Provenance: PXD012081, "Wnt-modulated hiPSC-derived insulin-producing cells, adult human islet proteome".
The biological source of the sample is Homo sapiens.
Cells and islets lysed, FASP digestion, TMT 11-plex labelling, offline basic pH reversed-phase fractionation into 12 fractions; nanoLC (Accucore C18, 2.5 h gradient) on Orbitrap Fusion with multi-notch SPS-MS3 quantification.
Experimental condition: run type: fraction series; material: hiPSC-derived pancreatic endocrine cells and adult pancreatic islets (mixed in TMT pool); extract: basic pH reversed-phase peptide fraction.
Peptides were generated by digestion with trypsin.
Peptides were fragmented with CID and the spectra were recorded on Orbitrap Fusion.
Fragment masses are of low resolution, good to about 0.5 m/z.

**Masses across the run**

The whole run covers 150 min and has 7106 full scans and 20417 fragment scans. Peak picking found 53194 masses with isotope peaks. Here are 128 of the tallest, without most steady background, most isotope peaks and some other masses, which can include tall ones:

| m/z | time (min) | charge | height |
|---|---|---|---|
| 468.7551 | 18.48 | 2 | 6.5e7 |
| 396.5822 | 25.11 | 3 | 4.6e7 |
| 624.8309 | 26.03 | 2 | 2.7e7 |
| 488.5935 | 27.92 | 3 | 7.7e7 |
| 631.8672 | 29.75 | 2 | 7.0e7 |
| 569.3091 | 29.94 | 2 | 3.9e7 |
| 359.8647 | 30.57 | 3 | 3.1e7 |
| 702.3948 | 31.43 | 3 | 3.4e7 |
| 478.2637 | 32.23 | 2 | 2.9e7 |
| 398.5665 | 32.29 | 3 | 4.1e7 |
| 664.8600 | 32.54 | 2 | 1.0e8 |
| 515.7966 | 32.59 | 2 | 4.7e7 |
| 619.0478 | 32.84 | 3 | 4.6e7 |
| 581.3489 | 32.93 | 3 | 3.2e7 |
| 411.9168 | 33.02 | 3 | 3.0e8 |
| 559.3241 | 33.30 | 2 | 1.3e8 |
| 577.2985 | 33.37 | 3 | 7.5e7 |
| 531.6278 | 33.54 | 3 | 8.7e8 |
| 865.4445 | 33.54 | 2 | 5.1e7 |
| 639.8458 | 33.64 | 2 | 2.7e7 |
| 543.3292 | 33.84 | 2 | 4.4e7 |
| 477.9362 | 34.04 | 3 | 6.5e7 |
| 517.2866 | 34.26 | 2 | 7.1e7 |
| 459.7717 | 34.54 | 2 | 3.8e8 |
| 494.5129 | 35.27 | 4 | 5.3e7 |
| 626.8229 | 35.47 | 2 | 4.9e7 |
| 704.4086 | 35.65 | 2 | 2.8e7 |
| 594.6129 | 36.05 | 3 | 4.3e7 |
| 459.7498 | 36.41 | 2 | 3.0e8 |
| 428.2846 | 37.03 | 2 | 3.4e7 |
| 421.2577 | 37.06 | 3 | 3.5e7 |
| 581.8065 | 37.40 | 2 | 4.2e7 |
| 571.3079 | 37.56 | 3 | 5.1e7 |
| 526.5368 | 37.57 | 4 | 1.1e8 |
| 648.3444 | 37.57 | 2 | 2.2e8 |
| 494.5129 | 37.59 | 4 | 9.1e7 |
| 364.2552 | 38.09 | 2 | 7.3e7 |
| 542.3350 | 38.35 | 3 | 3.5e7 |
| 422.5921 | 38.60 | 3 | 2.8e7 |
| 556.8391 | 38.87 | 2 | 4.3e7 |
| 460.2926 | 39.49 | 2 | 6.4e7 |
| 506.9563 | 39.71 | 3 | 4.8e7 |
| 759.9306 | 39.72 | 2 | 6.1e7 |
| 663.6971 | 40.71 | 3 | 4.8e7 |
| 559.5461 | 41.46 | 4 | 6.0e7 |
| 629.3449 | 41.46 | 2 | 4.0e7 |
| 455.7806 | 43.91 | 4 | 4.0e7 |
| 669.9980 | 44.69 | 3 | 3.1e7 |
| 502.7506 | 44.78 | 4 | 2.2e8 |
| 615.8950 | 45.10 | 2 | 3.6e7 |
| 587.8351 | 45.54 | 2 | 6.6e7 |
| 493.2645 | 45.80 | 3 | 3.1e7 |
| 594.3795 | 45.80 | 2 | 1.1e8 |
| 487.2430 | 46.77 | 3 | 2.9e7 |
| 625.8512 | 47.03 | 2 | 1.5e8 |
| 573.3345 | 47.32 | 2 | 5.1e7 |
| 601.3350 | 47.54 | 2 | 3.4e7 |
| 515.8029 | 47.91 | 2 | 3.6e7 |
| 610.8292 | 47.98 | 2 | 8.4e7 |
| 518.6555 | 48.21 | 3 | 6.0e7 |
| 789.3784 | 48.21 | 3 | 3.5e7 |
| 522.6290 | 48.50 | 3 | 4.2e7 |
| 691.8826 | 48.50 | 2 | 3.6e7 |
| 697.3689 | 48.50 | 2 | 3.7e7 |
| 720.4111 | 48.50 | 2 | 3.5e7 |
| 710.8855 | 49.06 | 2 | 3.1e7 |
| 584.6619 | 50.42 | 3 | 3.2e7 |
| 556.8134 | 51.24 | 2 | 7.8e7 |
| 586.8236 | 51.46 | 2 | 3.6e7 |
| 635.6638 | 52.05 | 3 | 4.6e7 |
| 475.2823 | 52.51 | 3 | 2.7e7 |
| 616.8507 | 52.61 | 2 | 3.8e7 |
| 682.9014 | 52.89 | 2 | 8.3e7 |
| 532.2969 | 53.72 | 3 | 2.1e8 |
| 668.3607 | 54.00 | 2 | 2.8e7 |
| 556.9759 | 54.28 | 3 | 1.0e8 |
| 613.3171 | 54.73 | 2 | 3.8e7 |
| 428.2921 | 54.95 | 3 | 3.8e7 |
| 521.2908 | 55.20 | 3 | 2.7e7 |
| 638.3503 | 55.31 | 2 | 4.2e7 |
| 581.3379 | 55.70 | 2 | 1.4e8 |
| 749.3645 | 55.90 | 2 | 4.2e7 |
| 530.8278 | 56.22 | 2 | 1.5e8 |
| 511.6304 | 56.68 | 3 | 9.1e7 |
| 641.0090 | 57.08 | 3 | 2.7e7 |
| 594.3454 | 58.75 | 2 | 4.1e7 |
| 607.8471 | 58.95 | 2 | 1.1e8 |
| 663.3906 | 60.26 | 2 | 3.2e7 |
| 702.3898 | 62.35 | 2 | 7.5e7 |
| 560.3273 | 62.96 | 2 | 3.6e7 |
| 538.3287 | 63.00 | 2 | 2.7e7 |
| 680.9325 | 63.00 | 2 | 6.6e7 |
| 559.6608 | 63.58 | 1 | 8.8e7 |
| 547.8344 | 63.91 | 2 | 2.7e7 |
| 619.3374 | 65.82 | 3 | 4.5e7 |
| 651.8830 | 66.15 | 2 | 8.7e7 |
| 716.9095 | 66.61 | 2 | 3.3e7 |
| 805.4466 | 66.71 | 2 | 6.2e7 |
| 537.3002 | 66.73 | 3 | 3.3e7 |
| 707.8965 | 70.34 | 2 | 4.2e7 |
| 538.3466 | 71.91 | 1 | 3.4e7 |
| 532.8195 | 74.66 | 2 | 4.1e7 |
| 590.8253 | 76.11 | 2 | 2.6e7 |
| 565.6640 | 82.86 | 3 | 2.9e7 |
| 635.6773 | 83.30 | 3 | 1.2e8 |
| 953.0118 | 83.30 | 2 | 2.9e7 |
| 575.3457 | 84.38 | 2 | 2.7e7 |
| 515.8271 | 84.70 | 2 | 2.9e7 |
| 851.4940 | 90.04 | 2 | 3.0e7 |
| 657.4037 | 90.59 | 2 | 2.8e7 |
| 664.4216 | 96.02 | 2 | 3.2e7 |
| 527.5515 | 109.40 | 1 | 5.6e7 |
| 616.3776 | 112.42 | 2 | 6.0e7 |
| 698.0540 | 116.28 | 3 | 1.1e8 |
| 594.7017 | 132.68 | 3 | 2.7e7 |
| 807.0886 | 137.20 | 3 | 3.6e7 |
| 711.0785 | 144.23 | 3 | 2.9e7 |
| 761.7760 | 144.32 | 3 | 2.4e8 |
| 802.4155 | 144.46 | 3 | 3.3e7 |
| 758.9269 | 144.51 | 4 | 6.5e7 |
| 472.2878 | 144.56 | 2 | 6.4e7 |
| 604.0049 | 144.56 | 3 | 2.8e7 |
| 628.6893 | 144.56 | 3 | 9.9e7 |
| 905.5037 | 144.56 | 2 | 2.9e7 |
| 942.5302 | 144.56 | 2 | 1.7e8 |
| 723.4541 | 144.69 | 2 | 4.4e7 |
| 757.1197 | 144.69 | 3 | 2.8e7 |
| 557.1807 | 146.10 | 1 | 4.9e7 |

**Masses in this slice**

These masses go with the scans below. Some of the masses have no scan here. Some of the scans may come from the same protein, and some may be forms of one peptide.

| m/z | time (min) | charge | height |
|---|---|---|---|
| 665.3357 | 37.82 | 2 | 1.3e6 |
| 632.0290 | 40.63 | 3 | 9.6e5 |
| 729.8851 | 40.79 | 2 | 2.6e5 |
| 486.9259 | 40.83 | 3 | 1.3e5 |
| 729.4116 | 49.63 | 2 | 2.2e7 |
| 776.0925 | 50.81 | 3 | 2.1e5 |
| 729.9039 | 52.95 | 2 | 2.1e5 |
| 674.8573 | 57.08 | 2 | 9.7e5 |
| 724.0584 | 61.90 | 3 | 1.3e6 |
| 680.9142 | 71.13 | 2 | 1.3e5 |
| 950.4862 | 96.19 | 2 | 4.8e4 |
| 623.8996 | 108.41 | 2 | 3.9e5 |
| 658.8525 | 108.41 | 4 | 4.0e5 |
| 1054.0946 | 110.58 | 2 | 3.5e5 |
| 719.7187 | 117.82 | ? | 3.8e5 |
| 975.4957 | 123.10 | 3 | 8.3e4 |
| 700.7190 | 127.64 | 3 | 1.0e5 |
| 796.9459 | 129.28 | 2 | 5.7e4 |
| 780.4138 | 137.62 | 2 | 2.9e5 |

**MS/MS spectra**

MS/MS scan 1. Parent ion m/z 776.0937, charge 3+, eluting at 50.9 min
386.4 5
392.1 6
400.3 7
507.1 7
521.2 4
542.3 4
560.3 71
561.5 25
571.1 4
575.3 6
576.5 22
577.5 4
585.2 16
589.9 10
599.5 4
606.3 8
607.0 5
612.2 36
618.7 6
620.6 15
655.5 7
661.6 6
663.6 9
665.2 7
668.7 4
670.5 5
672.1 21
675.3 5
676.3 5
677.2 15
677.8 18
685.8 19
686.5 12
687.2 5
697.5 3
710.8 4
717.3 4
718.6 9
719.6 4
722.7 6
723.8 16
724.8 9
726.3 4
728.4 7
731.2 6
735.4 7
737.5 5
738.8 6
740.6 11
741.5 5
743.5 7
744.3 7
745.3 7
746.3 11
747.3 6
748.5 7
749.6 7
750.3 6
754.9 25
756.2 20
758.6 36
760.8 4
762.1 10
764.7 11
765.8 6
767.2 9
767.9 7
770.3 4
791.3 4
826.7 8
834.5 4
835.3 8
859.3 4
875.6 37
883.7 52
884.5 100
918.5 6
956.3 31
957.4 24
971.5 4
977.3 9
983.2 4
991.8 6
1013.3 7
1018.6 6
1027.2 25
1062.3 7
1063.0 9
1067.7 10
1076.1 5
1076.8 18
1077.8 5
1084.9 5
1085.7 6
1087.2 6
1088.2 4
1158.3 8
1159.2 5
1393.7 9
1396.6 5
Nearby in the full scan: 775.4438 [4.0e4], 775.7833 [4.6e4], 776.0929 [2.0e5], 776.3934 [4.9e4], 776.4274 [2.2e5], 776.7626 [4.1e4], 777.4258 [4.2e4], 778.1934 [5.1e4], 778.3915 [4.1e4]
Annotated peaks: y5 560.3; y6 +D 675.3; y7 +A 746.3; y8 +L 859.3; y9 +P 956.3; y14 2+ 764.7; b3 +(tmt)-RRQ 670.5; b7 2+ 585.2; b8 2+ +A 620.6; b9 2+ +M 685.8; b12 2+ +PLA 826.7; b13 2+ +D 884.5; b13 3+ 589.9; b16 2+ +SQA 1027.2; b17 2+ +V 1076.8; b17-H2O 2+ 1067.7; b9-H2O 2+ or b9-NH3 2+ 677.2; y7 isotope 747.3; y9 isotope 957.4
Match: (tmt)-RRQEQIQAMPLADSQAVR (99%)

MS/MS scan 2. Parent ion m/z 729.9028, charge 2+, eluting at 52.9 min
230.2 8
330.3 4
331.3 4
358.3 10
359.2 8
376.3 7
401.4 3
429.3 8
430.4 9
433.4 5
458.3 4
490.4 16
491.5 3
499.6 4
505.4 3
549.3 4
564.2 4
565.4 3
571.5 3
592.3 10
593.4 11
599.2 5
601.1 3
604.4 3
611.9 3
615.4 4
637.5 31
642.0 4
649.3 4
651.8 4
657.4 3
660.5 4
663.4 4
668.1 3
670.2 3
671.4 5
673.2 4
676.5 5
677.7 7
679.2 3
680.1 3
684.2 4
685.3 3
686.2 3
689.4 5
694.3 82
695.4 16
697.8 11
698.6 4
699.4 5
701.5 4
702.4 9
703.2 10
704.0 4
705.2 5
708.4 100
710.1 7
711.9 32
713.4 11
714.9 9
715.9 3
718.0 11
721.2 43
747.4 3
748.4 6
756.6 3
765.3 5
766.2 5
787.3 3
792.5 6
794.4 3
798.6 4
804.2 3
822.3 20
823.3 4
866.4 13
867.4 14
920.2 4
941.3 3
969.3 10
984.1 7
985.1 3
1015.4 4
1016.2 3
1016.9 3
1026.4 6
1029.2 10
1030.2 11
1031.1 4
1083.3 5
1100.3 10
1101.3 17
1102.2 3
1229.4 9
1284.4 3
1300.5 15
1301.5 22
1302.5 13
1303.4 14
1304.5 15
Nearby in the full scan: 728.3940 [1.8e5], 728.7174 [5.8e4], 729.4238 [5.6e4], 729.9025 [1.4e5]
Annotated peaks: y1 +K(tmt) 376.3; y3 +GG 490.4; y4 +F 637.5; y5 +Q 765.3; y6 +T 866.4; y8 +AY 1100.3; b2 +(tmt)-Q(deam)A 430.4; b3 +Y 593.4; b4 +T 694.3; b5 +Q 822.3; b6 +F 969.3; b7 +G 1026.4; y1-H2O 358.3; y5-NH3 748.4; b5-H2O 804.2; precursor-H2O 2+ 721.2; y3 isotope 491.5; b4 isotope 695.4; b5 isotope 823.3
Match: (tmt)-Q(deam)AYTQFGGK(tmt) (90%)

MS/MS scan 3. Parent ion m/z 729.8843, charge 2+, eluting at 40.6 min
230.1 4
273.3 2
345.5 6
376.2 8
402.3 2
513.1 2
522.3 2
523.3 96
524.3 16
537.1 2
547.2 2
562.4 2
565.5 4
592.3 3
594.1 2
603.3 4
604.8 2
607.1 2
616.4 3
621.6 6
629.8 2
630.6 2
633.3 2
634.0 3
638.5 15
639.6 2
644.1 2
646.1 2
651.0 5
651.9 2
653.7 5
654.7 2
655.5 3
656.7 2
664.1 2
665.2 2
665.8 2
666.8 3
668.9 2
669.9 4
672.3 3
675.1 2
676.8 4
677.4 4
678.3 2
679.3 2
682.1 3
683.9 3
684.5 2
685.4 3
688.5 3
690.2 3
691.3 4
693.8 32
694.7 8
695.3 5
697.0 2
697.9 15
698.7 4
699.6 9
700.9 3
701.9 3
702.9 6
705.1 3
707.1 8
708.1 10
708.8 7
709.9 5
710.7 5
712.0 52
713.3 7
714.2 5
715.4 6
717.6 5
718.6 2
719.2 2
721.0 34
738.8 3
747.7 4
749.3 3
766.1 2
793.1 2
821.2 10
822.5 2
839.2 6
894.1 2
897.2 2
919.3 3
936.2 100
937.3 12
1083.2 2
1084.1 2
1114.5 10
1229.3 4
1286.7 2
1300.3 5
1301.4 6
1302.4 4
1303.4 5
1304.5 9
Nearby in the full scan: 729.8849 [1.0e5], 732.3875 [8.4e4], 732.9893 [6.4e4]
Annotated peaks: y1 +K(tmt) 376.2; y2 +F 523.3; y3 +N(deam) 638.5; y7 1114.5; b2 +(tmt)-DG 402.3; b5 +YQQ 821.2; b6 +N(deam) 936.2; y4-NH3 749.3; b3-H2O 547.2; b6-NH3 919.3; precursor-H2O 2+ 721.0; y2 isotope 524.3; y3 isotope 639.6; b6 isotope 937.3
Match: (tmt)-DGYQQN(deam)FK(tmt) (99%)

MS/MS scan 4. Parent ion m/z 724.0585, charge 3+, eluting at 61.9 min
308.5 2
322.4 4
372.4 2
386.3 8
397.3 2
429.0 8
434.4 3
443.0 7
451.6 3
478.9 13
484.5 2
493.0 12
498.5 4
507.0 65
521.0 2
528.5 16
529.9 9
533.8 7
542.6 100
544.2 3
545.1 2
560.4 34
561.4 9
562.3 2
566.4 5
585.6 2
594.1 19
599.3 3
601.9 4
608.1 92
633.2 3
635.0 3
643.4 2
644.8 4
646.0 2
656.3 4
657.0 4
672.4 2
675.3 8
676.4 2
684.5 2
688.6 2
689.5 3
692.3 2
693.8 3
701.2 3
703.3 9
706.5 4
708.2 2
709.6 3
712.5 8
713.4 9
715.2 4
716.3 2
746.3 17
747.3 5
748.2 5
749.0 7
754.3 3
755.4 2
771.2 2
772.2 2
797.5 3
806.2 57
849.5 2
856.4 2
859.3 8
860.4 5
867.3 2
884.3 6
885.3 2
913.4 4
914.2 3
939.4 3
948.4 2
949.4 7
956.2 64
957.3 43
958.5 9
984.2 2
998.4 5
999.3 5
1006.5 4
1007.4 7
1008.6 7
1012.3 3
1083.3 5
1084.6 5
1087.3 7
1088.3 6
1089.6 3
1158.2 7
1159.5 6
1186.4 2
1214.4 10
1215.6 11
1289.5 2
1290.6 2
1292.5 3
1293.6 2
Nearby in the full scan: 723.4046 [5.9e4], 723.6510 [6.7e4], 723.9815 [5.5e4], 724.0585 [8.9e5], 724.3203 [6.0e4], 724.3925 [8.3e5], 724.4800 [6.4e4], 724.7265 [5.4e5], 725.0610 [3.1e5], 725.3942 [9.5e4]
Compared with scan 1, this peptide measures about 156.11 Da lighter. Shared peaks include that scan's y5, y6, y7, y8 and y9. Shifted by that mass, divided by the ion's charge: that scan's b7 2+ to 507.0 (b6 2+ here), b8 2+ to 542.6 (b7 2+ here), b9 2+ to 608.1 (b8 2+ here), b13 2+ to 806.2 (b12 2+ here).
Annotated peaks: y5 560.4; y6 +D 675.3; y7 +A 746.3; y8 +L 859.3; y9 +P 956.2; y9 2+ 478.9; y10 2+ +M 544.2; b3 +(tmt)-RQE 643.4; b6 2+ +QIQ 507.0; b7 2+ +A 542.6; b8 +M 1214.4; b8 2+ 608.1; b10 2+ +PL 713.4; b12 2+ +AD 806.2; b1 or b4 2+ 386.3; y5 isotope 561.4; y6 isotope 676.4; y7 isotope 747.3; y8 isotope 860.4; y9 isotope 957.3
Match: (tmt)-RQEQIQAMPLADSQAVR (99%)

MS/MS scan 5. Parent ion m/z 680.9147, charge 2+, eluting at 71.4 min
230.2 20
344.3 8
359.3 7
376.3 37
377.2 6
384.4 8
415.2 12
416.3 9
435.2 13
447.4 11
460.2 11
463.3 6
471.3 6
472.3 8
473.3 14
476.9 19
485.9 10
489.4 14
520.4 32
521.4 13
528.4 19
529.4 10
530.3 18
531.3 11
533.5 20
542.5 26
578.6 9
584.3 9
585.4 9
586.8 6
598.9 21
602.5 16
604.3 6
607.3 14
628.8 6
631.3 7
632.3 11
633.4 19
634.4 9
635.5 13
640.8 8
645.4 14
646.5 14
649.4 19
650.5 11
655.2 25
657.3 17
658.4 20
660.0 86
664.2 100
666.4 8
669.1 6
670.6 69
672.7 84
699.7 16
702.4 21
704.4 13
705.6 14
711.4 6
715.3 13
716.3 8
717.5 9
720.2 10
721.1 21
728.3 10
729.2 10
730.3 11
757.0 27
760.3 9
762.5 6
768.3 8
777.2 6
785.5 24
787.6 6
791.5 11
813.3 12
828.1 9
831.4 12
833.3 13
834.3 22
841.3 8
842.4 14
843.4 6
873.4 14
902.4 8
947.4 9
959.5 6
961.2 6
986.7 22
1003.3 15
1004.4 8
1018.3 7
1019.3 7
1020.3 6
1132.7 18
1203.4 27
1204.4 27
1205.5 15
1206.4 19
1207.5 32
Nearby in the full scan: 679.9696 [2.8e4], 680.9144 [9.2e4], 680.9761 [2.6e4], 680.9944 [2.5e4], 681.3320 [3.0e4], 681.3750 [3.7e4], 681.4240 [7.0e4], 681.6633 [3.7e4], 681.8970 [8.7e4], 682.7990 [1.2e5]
Annotated peaks: y1 +K(tmt) 376.3; y2 +S 463.3; y3 +G 520.4; y4 +L 633.4; y5 +A 704.4; b1 +(tmt)-N 344.3; b2 +A 415.2; b3 +I 528.4; b4 +E 657.3; b5 +A 728.3; y1-NH3 359.3; b5-NH3 711.4; precursor-NH3 2+ 672.7; y1 isotope 377.2; y3 isotope 521.4; y4 isotope 634.4
Match: (tmt)-NAIEALGSK(tmt) (90%)

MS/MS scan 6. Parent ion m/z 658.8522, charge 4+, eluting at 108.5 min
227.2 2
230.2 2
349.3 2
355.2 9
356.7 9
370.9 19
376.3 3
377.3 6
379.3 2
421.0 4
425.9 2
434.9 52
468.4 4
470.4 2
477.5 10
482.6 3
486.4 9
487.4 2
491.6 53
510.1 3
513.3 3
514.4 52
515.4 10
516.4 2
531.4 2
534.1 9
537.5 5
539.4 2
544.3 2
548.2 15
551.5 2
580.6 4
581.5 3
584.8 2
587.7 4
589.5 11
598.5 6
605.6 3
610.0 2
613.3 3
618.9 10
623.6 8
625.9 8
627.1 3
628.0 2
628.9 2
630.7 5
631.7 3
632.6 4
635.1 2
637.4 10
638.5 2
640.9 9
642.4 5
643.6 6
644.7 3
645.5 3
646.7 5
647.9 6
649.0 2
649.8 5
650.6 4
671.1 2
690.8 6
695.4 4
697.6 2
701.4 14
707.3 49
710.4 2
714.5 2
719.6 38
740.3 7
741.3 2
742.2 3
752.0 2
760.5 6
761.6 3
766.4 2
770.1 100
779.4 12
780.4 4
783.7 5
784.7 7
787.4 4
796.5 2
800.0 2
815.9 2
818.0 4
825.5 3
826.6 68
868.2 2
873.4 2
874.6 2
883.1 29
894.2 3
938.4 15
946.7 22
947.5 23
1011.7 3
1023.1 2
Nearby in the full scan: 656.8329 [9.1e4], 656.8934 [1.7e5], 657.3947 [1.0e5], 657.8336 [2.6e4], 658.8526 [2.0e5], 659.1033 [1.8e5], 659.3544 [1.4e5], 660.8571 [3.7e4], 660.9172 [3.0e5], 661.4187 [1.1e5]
Annotated peaks: y5 637.4; y7 +AA 779.4; y11 2+ 719.6; y12 2+ +T 770.1; y13 2+ +I 826.6; y14 2+ +L 883.1; y15 2+ +Q 947.5; y16 2+ +E 1011.7; y17 3+ +P 707.3; b1 +(tmt)-F 377.3; b2 +H 514.4; b4 +PE 740.3; b4 2+ 370.9; b5 2+ +Q 434.9; b6 2+ +L 491.6; b7 2+ +I 548.2; a2 486.4; y14 3+ or b8-H2O 2+ 589.5; b2 isotope 515.4; y5 isotope 638.5; b4 isotope 741.3; y7 isotope 780.4
Match: (tmt)-FHPEQLITGK(tmt)EDAANNYAR (99%)

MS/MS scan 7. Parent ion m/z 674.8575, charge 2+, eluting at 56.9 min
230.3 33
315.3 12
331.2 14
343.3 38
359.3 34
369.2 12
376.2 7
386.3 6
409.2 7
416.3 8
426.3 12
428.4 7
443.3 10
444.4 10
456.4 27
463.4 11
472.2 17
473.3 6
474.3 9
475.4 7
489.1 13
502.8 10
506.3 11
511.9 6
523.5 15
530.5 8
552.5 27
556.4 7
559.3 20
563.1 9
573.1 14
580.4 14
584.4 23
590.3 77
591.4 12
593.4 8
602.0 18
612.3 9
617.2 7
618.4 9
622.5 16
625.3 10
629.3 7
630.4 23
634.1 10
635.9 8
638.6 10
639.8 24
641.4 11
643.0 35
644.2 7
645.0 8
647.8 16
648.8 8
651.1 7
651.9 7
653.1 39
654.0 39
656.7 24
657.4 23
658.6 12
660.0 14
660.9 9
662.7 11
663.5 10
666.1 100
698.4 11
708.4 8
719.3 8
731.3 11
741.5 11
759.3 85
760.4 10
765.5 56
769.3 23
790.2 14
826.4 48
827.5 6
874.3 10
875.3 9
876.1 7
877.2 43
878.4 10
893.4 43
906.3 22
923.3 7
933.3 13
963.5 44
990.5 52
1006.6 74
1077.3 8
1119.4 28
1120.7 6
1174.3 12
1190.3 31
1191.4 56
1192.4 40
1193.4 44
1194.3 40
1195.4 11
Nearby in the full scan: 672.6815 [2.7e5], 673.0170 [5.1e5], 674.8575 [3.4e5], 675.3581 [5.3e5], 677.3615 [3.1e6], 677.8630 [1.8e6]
Annotated peaks: y4 386.3; y5 +G 443.3; y6 +F 590.3; y7 +E 719.3; y8 +A 790.2; y9 +S 877.2; y10 +L 990.5; b1 +(tmt)-E 359.3; b2 +L 472.2; b3 +S 559.3; b4 +A 630.4; b5 +E 759.3; b6 +F 906.3; b7 +G 963.5; y4-NH3 369.2; b4-H2O 612.3; a1 331.2; a2 444.4; precursor-H2O 2+ 666.1; b2 isotope 473.3; y6 isotope 591.4; b5 isotope 760.4
Match: (tmt)-ELSAEFGPGGR (99%)

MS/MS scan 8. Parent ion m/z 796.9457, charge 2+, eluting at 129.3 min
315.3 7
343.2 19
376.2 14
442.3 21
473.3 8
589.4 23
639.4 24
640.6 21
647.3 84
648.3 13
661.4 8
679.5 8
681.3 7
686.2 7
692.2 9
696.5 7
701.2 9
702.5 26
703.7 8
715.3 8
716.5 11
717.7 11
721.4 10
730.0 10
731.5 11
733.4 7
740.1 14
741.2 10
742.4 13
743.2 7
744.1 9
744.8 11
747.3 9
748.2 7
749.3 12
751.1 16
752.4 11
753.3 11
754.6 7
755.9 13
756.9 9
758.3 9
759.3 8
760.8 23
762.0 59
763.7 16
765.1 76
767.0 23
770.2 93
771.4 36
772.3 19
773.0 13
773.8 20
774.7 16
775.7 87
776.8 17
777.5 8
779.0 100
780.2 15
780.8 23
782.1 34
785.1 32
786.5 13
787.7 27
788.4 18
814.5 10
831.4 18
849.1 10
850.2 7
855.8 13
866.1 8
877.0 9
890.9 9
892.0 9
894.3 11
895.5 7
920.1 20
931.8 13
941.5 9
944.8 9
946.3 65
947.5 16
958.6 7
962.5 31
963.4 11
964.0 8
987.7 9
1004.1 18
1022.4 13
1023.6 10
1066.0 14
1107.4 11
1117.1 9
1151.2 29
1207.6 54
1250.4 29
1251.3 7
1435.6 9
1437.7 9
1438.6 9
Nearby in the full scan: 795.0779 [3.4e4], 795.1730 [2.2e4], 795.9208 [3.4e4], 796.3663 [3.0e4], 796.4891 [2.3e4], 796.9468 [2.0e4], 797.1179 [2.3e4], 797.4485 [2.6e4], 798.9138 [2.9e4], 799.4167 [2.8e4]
Annotated peaks: y6 647.3; y7 +D 762.0; y11 1250.4; b1 +(tmt)-L 343.2; b2 +V 442.3; b3 +F 589.4; b4 +L 702.5; b5 +E 831.4; b6 +D 946.3; precursor-H2O 2+ 787.7; y6 isotope 648.3; b4 isotope 703.7; b6 isotope 947.5; y11 isotope 1251.3
Match: (tmt)-LVFLEDGTSQVR (99%)

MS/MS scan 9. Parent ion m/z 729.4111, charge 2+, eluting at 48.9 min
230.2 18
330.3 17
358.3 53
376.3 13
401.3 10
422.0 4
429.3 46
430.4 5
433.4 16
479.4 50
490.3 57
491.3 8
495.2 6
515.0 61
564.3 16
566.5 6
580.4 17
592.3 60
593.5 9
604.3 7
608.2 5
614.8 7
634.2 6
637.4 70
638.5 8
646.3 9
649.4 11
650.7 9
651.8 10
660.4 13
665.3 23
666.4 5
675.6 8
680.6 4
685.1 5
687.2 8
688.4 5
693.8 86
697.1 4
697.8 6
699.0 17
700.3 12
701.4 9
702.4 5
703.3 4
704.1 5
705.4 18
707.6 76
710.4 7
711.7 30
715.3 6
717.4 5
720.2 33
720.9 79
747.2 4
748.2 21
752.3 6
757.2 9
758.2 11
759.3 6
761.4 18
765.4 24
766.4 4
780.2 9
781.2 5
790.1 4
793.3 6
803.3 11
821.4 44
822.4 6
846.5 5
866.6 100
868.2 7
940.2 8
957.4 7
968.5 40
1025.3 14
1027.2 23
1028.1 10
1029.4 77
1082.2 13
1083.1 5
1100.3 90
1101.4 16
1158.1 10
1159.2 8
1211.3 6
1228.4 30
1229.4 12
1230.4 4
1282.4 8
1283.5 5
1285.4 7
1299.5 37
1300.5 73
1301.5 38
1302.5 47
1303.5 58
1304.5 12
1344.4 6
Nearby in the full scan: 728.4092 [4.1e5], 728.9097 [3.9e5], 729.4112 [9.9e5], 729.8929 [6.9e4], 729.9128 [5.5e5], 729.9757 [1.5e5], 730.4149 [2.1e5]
Compared with scan 2, this peptide measures about 0.98 Da lighter. Recurring here: scan 2's y1, y3, y4, y5, y6 and y8.
Annotated peaks: y1 +K(tmt) 376.3; y2 +G 433.4; y3 +G 490.3; y4 +F 637.4; y5 +Q 765.4; y6 +T 866.6; y7 +Y 1029.4; y8 +A 1100.3; b1 +(tmt)-Q 358.3; b2 +A 429.3; b3 +Y 592.3; b5 +TQ 821.4; b6 +F 968.5; b5-H2O 803.3; a1 330.3; a2 401.3; a3 564.3; precursor-H2O 2+ 720.2; b2 isotope 430.4; y3 isotope 491.3; b3 isotope 593.5; y4 isotope 638.5; y5 isotope 766.4; b5 isotope 822.4; y8 isotope 1101.4
Match: (tmt)-QAYTQFGGK(tmt) (99%)

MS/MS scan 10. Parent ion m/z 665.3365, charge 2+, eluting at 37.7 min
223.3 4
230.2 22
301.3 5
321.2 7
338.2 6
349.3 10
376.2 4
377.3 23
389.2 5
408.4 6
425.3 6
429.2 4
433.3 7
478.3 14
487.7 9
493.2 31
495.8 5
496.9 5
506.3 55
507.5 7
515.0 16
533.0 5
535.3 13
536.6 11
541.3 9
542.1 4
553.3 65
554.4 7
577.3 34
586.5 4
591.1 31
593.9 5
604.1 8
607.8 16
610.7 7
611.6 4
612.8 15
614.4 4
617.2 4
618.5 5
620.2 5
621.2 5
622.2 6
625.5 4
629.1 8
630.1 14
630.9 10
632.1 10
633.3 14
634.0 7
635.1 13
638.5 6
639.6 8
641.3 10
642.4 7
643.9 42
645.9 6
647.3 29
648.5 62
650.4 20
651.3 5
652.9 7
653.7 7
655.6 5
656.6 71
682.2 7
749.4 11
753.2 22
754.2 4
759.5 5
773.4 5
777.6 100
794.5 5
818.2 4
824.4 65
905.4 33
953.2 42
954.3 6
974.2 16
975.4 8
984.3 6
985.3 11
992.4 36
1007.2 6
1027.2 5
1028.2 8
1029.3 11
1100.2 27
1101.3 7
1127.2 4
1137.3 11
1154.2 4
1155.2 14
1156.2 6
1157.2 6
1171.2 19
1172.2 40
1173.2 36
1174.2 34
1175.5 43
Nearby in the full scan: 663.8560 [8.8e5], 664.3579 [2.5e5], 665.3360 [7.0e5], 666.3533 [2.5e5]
Annotated peaks: y2 +YR 338.2; y3 +S 425.3; y4 +Q 553.3; y5 +E 682.2; y6 +A 753.2; y7 +A 824.4; y8 +E 953.2; b1 +(tmt)-F 377.3; b2 +E 506.3; b3 +A 577.3; b4 +A 648.5; b5 +E 777.6; b6 +Q 905.4; b7 +S 992.4; y2-NH3 321.2; y4-H2O 535.3; b5-H2O 759.5; a1 349.3; a2 478.3; a5 749.4; precursor-H2O 2+ 656.6; b2 isotope 507.5; y4 isotope 554.4; y6 isotope 754.2; y8 isotope 954.3
Match: (tmt)-FEAAEQSYR (99%)

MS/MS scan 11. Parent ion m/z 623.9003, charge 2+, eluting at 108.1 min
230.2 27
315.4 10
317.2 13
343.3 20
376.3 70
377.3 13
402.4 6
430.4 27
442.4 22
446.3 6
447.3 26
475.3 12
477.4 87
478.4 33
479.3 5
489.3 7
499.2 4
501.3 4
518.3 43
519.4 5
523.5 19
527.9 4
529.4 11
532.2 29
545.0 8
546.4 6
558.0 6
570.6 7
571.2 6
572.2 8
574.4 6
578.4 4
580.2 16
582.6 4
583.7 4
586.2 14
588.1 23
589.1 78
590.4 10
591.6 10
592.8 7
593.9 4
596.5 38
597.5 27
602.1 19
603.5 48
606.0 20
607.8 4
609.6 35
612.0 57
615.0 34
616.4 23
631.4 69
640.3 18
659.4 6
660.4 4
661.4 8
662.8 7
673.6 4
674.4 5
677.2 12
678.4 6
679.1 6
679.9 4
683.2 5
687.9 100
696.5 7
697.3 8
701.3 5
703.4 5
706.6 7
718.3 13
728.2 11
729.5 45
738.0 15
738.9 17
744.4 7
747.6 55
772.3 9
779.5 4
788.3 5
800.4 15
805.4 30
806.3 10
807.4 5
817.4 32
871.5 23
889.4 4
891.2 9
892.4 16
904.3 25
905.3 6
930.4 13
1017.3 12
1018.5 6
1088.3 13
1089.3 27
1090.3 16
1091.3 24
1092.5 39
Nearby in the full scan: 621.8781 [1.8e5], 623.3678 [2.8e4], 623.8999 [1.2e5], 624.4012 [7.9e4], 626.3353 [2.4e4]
Annotated peaks: y1 +K(tmt) 376.3; y2 +A 447.3; y3 +A 518.3; y4 +I 631.4; y5 +W 817.4; b1 +(tmt)-S 317.2; b2 +L 430.4; b3 +W 616.4; b4 +I 729.5; b5 +A 800.4; b6 +A 871.5; y3-NH3 501.3; a2 402.4; precursor-H2O 2+ 615.0; y1 isotope 377.3; y3 isotope 519.4
Match: (tmt)-SLWIAAK(tmt) (99%)

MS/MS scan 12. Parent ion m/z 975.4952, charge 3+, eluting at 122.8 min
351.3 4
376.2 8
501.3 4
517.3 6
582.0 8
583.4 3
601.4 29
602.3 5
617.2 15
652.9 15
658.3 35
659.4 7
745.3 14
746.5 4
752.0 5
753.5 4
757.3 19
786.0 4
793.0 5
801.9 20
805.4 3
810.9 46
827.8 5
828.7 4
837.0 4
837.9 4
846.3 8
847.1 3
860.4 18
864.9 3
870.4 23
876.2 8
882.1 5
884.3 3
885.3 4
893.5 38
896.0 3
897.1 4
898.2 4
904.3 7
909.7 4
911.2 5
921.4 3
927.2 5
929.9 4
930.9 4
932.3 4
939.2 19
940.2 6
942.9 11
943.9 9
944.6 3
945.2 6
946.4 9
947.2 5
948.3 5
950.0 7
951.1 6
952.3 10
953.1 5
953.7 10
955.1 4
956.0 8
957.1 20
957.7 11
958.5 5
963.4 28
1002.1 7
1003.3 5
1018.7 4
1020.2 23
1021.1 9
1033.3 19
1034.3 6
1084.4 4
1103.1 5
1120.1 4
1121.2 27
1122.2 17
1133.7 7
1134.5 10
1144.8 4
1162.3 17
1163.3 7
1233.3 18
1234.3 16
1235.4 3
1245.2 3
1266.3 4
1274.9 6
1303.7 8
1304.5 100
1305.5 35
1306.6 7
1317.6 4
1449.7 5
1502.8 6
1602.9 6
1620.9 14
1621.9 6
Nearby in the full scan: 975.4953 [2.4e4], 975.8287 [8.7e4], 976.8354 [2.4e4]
Annotated peaks: y1 +K(tmt) 376.2; y3 +PQ 601.4; y4 +G 658.3; y5 +S 745.3; y6 +D 860.4; y7 +C(cam) 1020.2; y8 +T 1121.2; y13 1620.9; y13 2+ 810.9; y16 2+ +EAA 946.4; y18 2+ +LY 1084.4; b5 757.3; b6 +L 870.4; b10 1304.5; b10 2+ 652.9; b12 +PT 1502.8; y13-H2O 2+ 801.9; b15-H2O 2+ 893.5; y14 2+ or b14 2+ 846.3; b7 or b17 2+ 1033.3; a8 or b19 2+ 1134.5; b8 or b20 2+ 1162.3; b9 or y21 2+ 1233.3; y3 isotope 602.3; y4 isotope 659.4; y7 isotope 1021.1; y8 isotope 1122.2; b10 isotope 1305.5; y13 isotope 1621.9
Match: (tmt)-DNQGILYEAAPTSTLTC(cam)DSGPQK(tmt) (99%)

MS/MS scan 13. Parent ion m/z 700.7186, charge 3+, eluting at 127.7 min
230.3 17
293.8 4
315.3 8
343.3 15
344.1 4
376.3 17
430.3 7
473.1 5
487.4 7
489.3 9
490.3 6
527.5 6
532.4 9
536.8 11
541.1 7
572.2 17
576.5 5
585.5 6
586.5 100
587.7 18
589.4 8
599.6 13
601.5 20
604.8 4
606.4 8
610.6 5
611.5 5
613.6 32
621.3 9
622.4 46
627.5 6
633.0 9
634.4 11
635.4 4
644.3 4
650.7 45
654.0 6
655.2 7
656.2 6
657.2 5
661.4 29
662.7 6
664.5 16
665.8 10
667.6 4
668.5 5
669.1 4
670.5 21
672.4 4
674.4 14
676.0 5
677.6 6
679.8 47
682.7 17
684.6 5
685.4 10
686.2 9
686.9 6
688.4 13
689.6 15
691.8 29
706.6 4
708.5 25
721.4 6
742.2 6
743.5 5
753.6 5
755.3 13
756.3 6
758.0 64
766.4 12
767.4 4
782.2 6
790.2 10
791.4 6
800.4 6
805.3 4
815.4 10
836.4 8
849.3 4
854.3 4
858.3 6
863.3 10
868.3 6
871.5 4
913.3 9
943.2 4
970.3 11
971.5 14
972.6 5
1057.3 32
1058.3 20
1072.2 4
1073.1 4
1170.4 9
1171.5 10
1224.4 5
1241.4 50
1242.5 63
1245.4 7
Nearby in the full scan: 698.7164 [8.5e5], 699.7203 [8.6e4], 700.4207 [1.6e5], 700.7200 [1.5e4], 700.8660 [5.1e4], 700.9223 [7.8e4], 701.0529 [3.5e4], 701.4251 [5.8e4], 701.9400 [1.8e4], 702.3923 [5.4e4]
Annotated peaks: y1 +K(tmt) 376.3; y2 +I 489.3; y3 +P 586.5; y4 +V 685.4; y4 2+ 343.3; y5 +D 800.4; b4 661.4; b8 2+ 536.8; b9 2+ +E 601.5; b10 2+ +V 650.7; b11 2+ +D 708.5; b12 2+ +V 758.0; b14 2+ +PI 863.3; y4-NH3 668.5; y3 isotope 587.7
Match: (tmt)-GTC(cam)IPNAEEVDVPIK(tmt) (99%)

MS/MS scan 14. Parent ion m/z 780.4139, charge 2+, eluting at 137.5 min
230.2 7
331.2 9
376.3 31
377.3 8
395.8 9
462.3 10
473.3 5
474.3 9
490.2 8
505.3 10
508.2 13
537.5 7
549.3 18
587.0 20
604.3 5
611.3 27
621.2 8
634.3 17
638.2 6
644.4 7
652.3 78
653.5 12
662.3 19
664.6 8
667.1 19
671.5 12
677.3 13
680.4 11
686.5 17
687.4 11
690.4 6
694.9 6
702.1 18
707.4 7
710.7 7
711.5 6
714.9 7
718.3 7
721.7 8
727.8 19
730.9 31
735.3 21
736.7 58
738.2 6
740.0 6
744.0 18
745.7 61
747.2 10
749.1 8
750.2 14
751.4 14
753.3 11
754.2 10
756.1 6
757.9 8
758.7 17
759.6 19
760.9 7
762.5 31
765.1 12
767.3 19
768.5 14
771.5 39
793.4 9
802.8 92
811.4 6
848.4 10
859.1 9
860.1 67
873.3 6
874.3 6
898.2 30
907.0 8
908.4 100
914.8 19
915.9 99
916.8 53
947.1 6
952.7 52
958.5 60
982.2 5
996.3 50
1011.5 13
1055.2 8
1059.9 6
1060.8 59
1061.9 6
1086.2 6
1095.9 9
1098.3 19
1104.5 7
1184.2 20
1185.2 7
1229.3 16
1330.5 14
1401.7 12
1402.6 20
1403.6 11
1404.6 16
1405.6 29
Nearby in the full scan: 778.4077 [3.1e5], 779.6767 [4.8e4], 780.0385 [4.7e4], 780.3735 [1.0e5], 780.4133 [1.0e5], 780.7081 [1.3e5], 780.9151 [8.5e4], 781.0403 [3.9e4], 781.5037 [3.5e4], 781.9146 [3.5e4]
Annotated peaks: y1 +K(tmt) 376.3; y2 +E 505.3; y3 +F 652.3; y4 +D 767.3; y5 +M 898.2; y6 +I 1011.5; y7 +S 1098.3; y8 +M 1229.3; b1 +(tmt)-T 331.2; b2 +M 462.3; b3 +S 549.3; b4 +I 662.3; b5 +M 793.4; b6 +D 908.4; b4-H2O 644.4; y3-H2O or a4 634.3; precursor-H2O 2+ 771.5; y1 isotope 377.3; y3 isotope 653.5
Match: (tmt)-TMSIMDFEK(tmt) (99%)

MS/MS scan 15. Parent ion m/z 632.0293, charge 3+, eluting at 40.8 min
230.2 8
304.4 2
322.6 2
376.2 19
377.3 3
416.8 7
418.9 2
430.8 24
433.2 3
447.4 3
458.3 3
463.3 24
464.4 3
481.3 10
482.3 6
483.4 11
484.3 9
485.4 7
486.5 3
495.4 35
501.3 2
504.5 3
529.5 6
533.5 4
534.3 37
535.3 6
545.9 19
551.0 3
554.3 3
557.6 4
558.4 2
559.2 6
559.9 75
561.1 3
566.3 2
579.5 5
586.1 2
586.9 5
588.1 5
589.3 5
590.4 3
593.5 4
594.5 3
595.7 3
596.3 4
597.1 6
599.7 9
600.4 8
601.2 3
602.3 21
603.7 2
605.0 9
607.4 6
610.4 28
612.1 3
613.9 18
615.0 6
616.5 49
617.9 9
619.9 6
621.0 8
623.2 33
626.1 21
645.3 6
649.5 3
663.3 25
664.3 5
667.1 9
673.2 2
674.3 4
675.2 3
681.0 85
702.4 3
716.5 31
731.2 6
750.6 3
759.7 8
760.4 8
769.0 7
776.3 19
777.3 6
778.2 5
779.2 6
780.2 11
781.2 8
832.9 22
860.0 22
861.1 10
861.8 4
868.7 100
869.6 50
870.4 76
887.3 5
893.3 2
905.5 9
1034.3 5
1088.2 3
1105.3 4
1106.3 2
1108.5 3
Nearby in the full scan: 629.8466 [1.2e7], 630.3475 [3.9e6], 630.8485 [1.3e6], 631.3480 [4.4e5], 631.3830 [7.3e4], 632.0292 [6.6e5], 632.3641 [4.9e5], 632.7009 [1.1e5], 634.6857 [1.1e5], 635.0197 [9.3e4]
Annotated peaks: y1 +K(tmt) 376.2; y2 +S 463.3; y3 +A 534.3; y4 +E 663.3; y5 +L 776.3; y6 +E 905.5; b4 2+ 430.8; b5 2+ +E 495.4; b6 2+ +E 559.9; b8 2+ +LE 681.0; b9 2+ +A 716.5; b7 2+ or a2 616.5; y1 isotope 377.3; y2 isotope 464.4; y3 isotope 535.3; y4 isotope 664.3; y5 isotope 777.3
Match: (tmt)-GK(tmt)SEEELEASK(tmt) (99%)

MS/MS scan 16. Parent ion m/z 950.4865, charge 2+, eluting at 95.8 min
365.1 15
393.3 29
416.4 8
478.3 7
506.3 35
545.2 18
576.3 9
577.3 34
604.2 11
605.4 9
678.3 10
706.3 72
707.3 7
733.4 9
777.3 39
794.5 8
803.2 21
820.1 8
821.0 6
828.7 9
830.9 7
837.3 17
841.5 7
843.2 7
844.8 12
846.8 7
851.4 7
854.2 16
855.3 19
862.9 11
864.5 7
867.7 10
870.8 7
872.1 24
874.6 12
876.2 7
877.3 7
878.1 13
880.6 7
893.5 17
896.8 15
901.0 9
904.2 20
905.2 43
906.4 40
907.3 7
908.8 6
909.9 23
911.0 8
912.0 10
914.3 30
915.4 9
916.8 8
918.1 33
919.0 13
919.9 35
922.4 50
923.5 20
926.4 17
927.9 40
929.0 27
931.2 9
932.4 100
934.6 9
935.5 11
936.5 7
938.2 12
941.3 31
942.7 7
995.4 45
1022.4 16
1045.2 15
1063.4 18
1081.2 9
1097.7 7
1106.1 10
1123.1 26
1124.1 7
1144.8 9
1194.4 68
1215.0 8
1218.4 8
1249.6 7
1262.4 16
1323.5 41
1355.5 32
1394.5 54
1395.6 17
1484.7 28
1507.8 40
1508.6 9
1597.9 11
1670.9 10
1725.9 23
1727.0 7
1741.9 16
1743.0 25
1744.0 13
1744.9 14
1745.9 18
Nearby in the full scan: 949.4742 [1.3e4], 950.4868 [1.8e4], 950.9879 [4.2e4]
Annotated peaks: y3 +LQR 416.4; y4 +E 545.2; y6 +YE 837.3; y7 +T 938.2; y8 +G 995.4; y10 +AQ 1194.4; y11 +E 1323.5; y12 +A 1394.5; y13 +L 1507.8; b1 +(tmt)-Y 393.3; b2 +L 506.3; b3 +A 577.3; b4 +E 706.3; b5 +A 777.3; b6 +Q 905.2; b8 +GT 1063.4; b10 +YE 1355.5; b11 +E 1484.7; b12 +L 1597.9; b13 +Q 1725.9; a1 365.1; a2 478.3; a4 678.3; a6 877.3; precursor-H2O 2+ 941.3; b4 isotope 707.3; y12 isotope 1395.6; y13 isotope 1508.6; b13 isotope 1727.0
Match: (tmt)-YLAEAQGTYEELQR (99%)

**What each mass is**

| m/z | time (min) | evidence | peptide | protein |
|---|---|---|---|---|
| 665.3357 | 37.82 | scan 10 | (tmt)-FEAAEQSYR | TMTC4 |
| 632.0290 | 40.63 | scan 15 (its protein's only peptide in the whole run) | (tmt)-GK(tmt)SEEELEASK(tmt) | MICAL3 (rests on one peptide) |
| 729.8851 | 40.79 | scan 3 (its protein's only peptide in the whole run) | (tmt)-DGYQQN(deam)FK(tmt) | CAPRIN1 (rests on one peptide) |
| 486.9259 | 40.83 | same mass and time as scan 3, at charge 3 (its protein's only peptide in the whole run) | (tmt)-DGYQQN(deam)FK(tmt) | CAPRIN1 (rests on one peptide) |
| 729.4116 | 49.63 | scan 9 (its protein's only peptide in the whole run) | (tmt)-QAYTQFGGK(tmt) | PSMA4 (rests on one peptide) |
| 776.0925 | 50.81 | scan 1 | (tmt)-RRQEQIQAMPLADSQAVR | PLEC |
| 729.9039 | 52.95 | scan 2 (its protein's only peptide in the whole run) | (tmt)-Q(deam)AYTQFGGK(tmt) | PSMA4 (rests on one peptide) |
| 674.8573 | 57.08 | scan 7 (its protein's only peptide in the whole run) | (tmt)-ELSAEFGPGGR | ALKBH4 (rests on one peptide) |
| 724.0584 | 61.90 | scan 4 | (tmt)-RQEQIQAMPLADSQAVR | PLEC |
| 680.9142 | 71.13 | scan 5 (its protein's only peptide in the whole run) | (tmt)-NAIEALGSK(tmt) | FAM3B (rests on one peptide) |
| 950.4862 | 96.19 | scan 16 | (tmt)-YLAEAQGTYEELQR | POLG |
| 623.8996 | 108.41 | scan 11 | (tmt)-SLWIAAK(tmt) | POLG |
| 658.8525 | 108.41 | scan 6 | (tmt)-FHPEQLITGK(tmt)EDAANNYAR | TUBA1A (or a close relative) |
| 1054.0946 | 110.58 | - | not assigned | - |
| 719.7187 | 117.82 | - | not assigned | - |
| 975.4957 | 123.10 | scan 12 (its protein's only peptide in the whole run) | (tmt)-DNQGILYEAAPTSTLTC(cam)DSGPQK(tmt) | VRK3 (rests on one peptide) |
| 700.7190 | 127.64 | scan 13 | (tmt)-GTC(cam)IPNAEEVDVPIK(tmt) | EPHB1 |
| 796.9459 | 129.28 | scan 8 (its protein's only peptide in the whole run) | (tmt)-LVFLEDGTSQVR | MAP7D3 (rests on one peptide) |
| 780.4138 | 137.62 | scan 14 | (tmt)-TMSIMDFEK(tmt) | DHX57 |

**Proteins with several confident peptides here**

- Scans 1 and 4: 2 peptides of Plectin (PLEC, Q15149). These scans cover residues 1365-1382 of its 4684 residues.
- Scans 11 and 16: 2 peptides of DNA polymerase subunit gamma-1 (POLG, P54098). These scans cover residues 310-316 and 444-457 of its 1239 residues.